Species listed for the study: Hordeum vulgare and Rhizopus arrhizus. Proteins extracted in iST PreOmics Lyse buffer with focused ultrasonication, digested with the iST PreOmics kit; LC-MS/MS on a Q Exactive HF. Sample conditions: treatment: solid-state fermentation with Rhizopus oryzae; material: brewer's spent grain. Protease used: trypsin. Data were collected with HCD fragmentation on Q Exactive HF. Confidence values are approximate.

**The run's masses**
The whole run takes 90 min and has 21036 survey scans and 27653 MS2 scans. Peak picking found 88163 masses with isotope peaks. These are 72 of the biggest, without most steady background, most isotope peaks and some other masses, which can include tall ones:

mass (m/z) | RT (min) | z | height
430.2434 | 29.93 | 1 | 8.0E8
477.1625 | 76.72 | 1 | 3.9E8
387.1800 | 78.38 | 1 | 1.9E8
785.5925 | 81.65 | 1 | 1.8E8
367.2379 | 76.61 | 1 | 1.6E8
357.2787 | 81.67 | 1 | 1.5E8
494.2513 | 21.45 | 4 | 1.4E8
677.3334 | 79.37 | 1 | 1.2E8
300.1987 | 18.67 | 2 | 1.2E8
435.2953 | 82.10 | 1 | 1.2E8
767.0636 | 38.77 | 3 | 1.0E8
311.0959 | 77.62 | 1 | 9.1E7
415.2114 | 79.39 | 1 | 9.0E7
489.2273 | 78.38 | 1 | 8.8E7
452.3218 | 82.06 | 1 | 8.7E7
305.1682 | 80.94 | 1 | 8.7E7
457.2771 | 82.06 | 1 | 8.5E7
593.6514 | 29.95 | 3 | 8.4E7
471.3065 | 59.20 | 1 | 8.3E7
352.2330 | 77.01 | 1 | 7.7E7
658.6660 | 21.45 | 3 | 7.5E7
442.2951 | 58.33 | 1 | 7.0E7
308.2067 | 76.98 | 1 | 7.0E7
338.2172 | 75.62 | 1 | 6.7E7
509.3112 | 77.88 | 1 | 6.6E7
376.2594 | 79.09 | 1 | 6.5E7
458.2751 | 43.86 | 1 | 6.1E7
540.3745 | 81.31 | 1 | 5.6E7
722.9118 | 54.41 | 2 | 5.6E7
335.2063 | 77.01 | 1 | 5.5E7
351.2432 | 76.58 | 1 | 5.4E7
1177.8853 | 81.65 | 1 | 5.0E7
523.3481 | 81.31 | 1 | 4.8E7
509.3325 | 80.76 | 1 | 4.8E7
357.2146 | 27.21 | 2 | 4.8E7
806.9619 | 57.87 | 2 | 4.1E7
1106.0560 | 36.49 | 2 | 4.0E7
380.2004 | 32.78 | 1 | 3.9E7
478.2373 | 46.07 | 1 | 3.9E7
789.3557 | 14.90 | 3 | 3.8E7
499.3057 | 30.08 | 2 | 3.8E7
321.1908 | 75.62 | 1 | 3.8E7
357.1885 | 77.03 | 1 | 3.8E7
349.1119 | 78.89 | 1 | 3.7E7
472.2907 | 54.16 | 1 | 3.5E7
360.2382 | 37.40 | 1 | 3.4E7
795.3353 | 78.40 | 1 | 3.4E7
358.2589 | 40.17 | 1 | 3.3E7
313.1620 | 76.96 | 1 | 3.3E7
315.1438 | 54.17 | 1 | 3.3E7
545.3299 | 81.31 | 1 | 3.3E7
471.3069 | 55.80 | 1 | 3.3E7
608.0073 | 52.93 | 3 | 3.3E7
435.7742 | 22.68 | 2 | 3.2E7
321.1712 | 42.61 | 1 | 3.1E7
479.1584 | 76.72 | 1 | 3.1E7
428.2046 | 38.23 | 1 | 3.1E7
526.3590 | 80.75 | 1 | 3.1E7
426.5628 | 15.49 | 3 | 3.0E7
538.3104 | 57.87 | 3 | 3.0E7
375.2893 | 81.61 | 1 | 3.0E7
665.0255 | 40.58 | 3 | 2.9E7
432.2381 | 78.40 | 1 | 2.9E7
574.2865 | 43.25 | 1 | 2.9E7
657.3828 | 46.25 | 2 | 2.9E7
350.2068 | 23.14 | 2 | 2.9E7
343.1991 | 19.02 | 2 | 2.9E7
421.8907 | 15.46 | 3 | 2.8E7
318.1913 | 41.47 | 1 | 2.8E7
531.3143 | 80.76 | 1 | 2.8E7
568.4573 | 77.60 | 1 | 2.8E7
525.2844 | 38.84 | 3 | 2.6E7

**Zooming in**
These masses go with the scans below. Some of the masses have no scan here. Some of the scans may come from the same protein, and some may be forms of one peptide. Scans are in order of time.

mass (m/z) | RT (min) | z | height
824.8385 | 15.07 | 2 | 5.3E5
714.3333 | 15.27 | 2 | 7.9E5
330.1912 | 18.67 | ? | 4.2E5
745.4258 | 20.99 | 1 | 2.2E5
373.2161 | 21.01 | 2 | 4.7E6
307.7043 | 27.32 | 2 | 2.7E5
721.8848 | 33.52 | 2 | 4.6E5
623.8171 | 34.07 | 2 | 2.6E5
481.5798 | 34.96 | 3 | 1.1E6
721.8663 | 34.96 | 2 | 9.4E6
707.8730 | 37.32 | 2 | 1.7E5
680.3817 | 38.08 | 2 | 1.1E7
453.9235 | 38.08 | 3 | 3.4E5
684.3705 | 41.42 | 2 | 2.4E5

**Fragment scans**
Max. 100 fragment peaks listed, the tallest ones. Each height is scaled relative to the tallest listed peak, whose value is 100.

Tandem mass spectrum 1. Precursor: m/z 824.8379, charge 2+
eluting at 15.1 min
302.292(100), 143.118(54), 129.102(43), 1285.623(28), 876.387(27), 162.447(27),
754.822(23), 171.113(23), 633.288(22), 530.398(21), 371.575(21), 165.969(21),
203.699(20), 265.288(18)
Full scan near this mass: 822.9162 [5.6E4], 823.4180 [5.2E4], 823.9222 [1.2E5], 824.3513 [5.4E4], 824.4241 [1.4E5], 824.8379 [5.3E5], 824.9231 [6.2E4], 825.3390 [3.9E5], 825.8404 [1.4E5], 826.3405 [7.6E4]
Matched peaks: 143.118 a2; 171.113 b2; 633.288 y5; 876.387 y7
Shortlist:
1. GIEDDENNEQENSR, 60%
Protein: Endothelin-converting enzyme 1 (G6F51_010213, A0A9P6Y284), if the peptide is right

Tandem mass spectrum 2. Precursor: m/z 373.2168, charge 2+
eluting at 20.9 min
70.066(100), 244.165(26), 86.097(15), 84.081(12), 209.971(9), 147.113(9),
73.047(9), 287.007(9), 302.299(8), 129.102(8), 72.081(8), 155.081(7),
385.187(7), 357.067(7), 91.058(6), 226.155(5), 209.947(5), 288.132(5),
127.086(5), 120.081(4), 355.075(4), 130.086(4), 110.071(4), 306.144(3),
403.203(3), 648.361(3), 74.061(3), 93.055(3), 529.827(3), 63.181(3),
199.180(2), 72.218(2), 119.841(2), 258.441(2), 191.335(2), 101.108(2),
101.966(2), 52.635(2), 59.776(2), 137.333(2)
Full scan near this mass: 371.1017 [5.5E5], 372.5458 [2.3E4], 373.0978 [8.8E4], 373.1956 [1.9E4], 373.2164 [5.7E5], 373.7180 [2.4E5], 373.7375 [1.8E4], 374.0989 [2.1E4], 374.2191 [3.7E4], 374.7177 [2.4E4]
Matched peaks: 70.066 P immonium; 72.081 V immonium; 74.061 T immonium; 84.081 K-NH3 immonium; 101.108 K immonium; 120.081 F immonium; 127.086 a2; 129.102 y1-H2O; 130.086 y1-NH3; 147.113 y1; 155.081 b2; 226.155 y2-H2O; 244.165 y2; 288.132 GFT-H2O internal; 306.144 GFT internal; 385.187 b4-H2O; 403.203 b4; 648.361 y6
Shortlist:
1. PGFTVPK, 85%
Protein: Thioredoxin (G6F51_000314, A0A9P7CH95)

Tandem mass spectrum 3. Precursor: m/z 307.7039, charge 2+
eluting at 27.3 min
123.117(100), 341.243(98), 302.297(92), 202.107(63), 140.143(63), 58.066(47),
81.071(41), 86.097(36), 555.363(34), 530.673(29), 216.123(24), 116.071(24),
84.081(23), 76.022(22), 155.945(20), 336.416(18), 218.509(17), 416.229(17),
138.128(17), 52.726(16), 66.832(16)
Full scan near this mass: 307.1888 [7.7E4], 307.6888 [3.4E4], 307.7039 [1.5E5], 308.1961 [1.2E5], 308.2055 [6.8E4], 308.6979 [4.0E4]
Matched peaks: no ion series assigned
Shortlist: not identified

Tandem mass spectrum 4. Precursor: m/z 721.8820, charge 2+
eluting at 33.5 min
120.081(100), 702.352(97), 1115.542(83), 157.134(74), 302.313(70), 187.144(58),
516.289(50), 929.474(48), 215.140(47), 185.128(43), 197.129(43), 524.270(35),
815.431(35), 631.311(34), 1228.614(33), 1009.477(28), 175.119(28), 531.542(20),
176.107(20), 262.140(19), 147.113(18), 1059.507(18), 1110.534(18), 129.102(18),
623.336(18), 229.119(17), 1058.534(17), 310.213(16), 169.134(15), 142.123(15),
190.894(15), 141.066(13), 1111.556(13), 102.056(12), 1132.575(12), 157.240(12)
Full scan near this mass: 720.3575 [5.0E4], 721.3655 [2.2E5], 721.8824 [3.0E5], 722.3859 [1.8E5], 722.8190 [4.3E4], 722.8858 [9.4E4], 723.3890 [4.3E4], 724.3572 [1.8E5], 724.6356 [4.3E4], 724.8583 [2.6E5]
Matched peaks: 102.056 E immonium; 157.134 LA-CO internal; 175.119 y1; 185.128 LA internal; 187.144 a2; 197.129 b2-H2O; 215.140 b2; 310.213 b3-H2O; 516.289 y5; 631.311 y6; 702.352 y7; 815.431 y8; 929.474 y9; 1058.534 y10; 1115.542 y11; 1228.614 y12
Shortlist:
1. LTLGENLADNGGLR, 99%
Protein: Endothelin-converting enzyme 1 (G6F51_010213, A0A9P6Y284)

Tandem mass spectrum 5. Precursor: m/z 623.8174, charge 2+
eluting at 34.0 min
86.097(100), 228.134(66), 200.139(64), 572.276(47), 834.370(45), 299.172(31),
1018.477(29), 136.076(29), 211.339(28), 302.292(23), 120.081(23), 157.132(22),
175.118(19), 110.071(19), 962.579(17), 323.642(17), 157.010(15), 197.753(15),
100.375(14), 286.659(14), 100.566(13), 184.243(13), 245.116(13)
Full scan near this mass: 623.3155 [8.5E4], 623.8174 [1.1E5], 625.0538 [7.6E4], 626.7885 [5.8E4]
Matched peaks: 86.097 L/I immonium; 120.081 F immonium; 175.118 y1; 200.139 a2; 228.134 b2; 299.172 b3; 572.276 y5; 834.370 y7; 1018.477 y9
Shortlist:
1. NLALFDGPENR with an M+1 precursor, 50%
2. NLAIFDGPENR with an M+1 precursor, 50%
The sequence fits with Ile and with Leu.
Protein: Electron transfer flavoprotein-ubiquinone oxidoreductase (G6F51_006123, A0A9P7CBH6)

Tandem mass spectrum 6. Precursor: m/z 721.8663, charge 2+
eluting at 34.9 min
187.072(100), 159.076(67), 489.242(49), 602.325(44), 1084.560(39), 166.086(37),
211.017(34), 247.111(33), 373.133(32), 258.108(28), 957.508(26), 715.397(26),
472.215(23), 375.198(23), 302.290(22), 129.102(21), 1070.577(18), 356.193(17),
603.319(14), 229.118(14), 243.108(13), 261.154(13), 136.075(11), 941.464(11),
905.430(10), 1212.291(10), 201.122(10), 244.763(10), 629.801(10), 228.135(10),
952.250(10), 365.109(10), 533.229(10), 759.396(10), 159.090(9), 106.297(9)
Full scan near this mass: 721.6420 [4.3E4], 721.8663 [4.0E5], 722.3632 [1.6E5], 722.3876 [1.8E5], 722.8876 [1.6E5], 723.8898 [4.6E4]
Matched peaks: 129.102 y1-H2O; 159.076 a2; 187.072 b2; 201.122 DL-CO internal; 228.135 LN internal; 229.118 DL internal; 243.108 NQ internal; 258.108 b3; 261.154 y2; 356.193 LNQ internal; 373.133 b4; 375.198 y3; 472.215 y4-NH3; 489.242 y4; 602.325 y5; 715.397 y6; 957.508 y8; 1070.577 y9
Shortlist:
1. DAADLNQILNNNK, 99%
Protein: Thioredoxin (G6F51_000314, A0A9P7CH95)

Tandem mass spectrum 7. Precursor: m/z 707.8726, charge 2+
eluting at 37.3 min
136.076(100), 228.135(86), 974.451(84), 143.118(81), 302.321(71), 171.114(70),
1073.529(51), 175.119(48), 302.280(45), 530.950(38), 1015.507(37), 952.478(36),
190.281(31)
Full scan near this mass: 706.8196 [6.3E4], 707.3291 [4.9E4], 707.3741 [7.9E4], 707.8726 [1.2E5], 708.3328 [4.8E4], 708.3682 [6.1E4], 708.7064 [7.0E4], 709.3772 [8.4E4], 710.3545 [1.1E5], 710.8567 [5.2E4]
Matched peaks: 136.076 Y immonium; 143.118 a2; 171.114 b2; 175.119 y1; 228.135 b3; 974.451 y8; 1073.529 y9
Shortlist:
1. AVGLVSSEFSYVR with an M+1 precursor, 90%
Protein: Coth-domain-containing protein (G6F51_001654, A0A9P6YLM2)

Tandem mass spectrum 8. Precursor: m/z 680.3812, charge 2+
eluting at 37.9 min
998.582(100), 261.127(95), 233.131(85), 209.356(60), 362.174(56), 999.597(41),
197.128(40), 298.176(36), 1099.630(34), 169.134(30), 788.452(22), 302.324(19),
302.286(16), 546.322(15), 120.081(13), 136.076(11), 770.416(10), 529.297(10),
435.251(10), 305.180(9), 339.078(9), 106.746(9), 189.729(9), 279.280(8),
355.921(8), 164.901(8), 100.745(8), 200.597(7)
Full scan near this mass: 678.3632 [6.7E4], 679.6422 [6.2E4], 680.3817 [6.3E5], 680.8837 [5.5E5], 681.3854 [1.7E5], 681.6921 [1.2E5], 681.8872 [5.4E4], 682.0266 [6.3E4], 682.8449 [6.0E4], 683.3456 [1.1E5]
Matched peaks: 197.128 b2-CH4SO; 233.131 a2; 261.127 b2; 298.176 b3-CH4SO; 305.180 y3; 362.174 b3; 529.297 y5-NH3; 546.322 y5; 788.452 y7; 998.582 y9; 1099.630 y10
Shortlist:
1. M[Oxidation]ITPILEQLSAK, 90%
Protein: Thioredoxin (G6F51_000314, A0A9P7CH95)

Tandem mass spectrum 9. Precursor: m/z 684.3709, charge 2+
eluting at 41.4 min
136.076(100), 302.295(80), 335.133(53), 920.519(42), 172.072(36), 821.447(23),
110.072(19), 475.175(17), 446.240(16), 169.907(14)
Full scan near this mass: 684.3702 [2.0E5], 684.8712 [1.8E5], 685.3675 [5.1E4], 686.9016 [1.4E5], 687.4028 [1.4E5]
Matched peaks: 136.076 Y immonium; 172.072 b2; 335.133 b3; 821.447 y7; 920.519 y8
Shortlist:
1. GNYIVSLNNFVK, 90%
Protein: Electron transfer flavoprotein-ubiquinone oxidoreductase (G6F51_006123, A0A9P7CBH6)

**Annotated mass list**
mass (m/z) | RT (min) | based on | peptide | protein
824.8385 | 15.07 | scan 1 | GIEDDENNEQENSR (uncertain) | Endothelin-converting enzyme 1 (A0A9P6Y284), if the peptide is right
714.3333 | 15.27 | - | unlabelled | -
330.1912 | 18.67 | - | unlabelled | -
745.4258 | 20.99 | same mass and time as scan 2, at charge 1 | PGFTVPK | Thioredoxin (A0A9P7CH95)
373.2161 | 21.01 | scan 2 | PGFTVPK | Thioredoxin (A0A9P7CH95)
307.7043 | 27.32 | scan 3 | unlabelled | -
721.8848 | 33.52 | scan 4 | LTLGENLADNGGLR | Endothelin-converting enzyme 1 (A0A9P6Y284)
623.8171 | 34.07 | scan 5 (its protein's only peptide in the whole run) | NLALFDGPENR with an M+1 precursor (I or L uncertain) | Electron transfer flavoprotein-ubiquinone oxidoreductase (A0A9P7CBH6) (rests on one peptide)
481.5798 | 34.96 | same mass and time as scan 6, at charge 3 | DAADLNQILNNNK | Thioredoxin (A0A9P7CH95)
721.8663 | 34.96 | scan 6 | DAADLNQILNNNK | Thioredoxin (A0A9P7CH95)
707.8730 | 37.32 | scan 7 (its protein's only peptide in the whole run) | AVGLVSSEFSYVR with an M+1 precursor | Coth-domain-containing protein (A0A9P6YLM2) (rests on one peptide)
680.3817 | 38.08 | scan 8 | M[Oxidation]ITPILEQLSAK | Thioredoxin (A0A9P7CH95)
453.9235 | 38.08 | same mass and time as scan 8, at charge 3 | M[Oxidation]ITPILEQLSAK | Thioredoxin (A0A9P7CH95)
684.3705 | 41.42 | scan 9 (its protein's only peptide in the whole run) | GNYIVSLNNFVK | Electron transfer flavoprotein-ubiquinone oxidoreductase (A0A9P7CBH6) (rests on one peptide)

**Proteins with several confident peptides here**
- Scans 2, 6 and 8: 3 peptides of Thioredoxin (G6F51_000314, A0A9P7CH95). These scans cover residues 2-21 and 37-48 of its 106 residues.
- Scans 5 and 9: 2 peptides of Electron transfer flavoprotein-ubiquinone oxidoreductase (G6F51_006123, A0A9P7CBH6). These scans cover residues 171-182 and 545-555 of its 614 residues.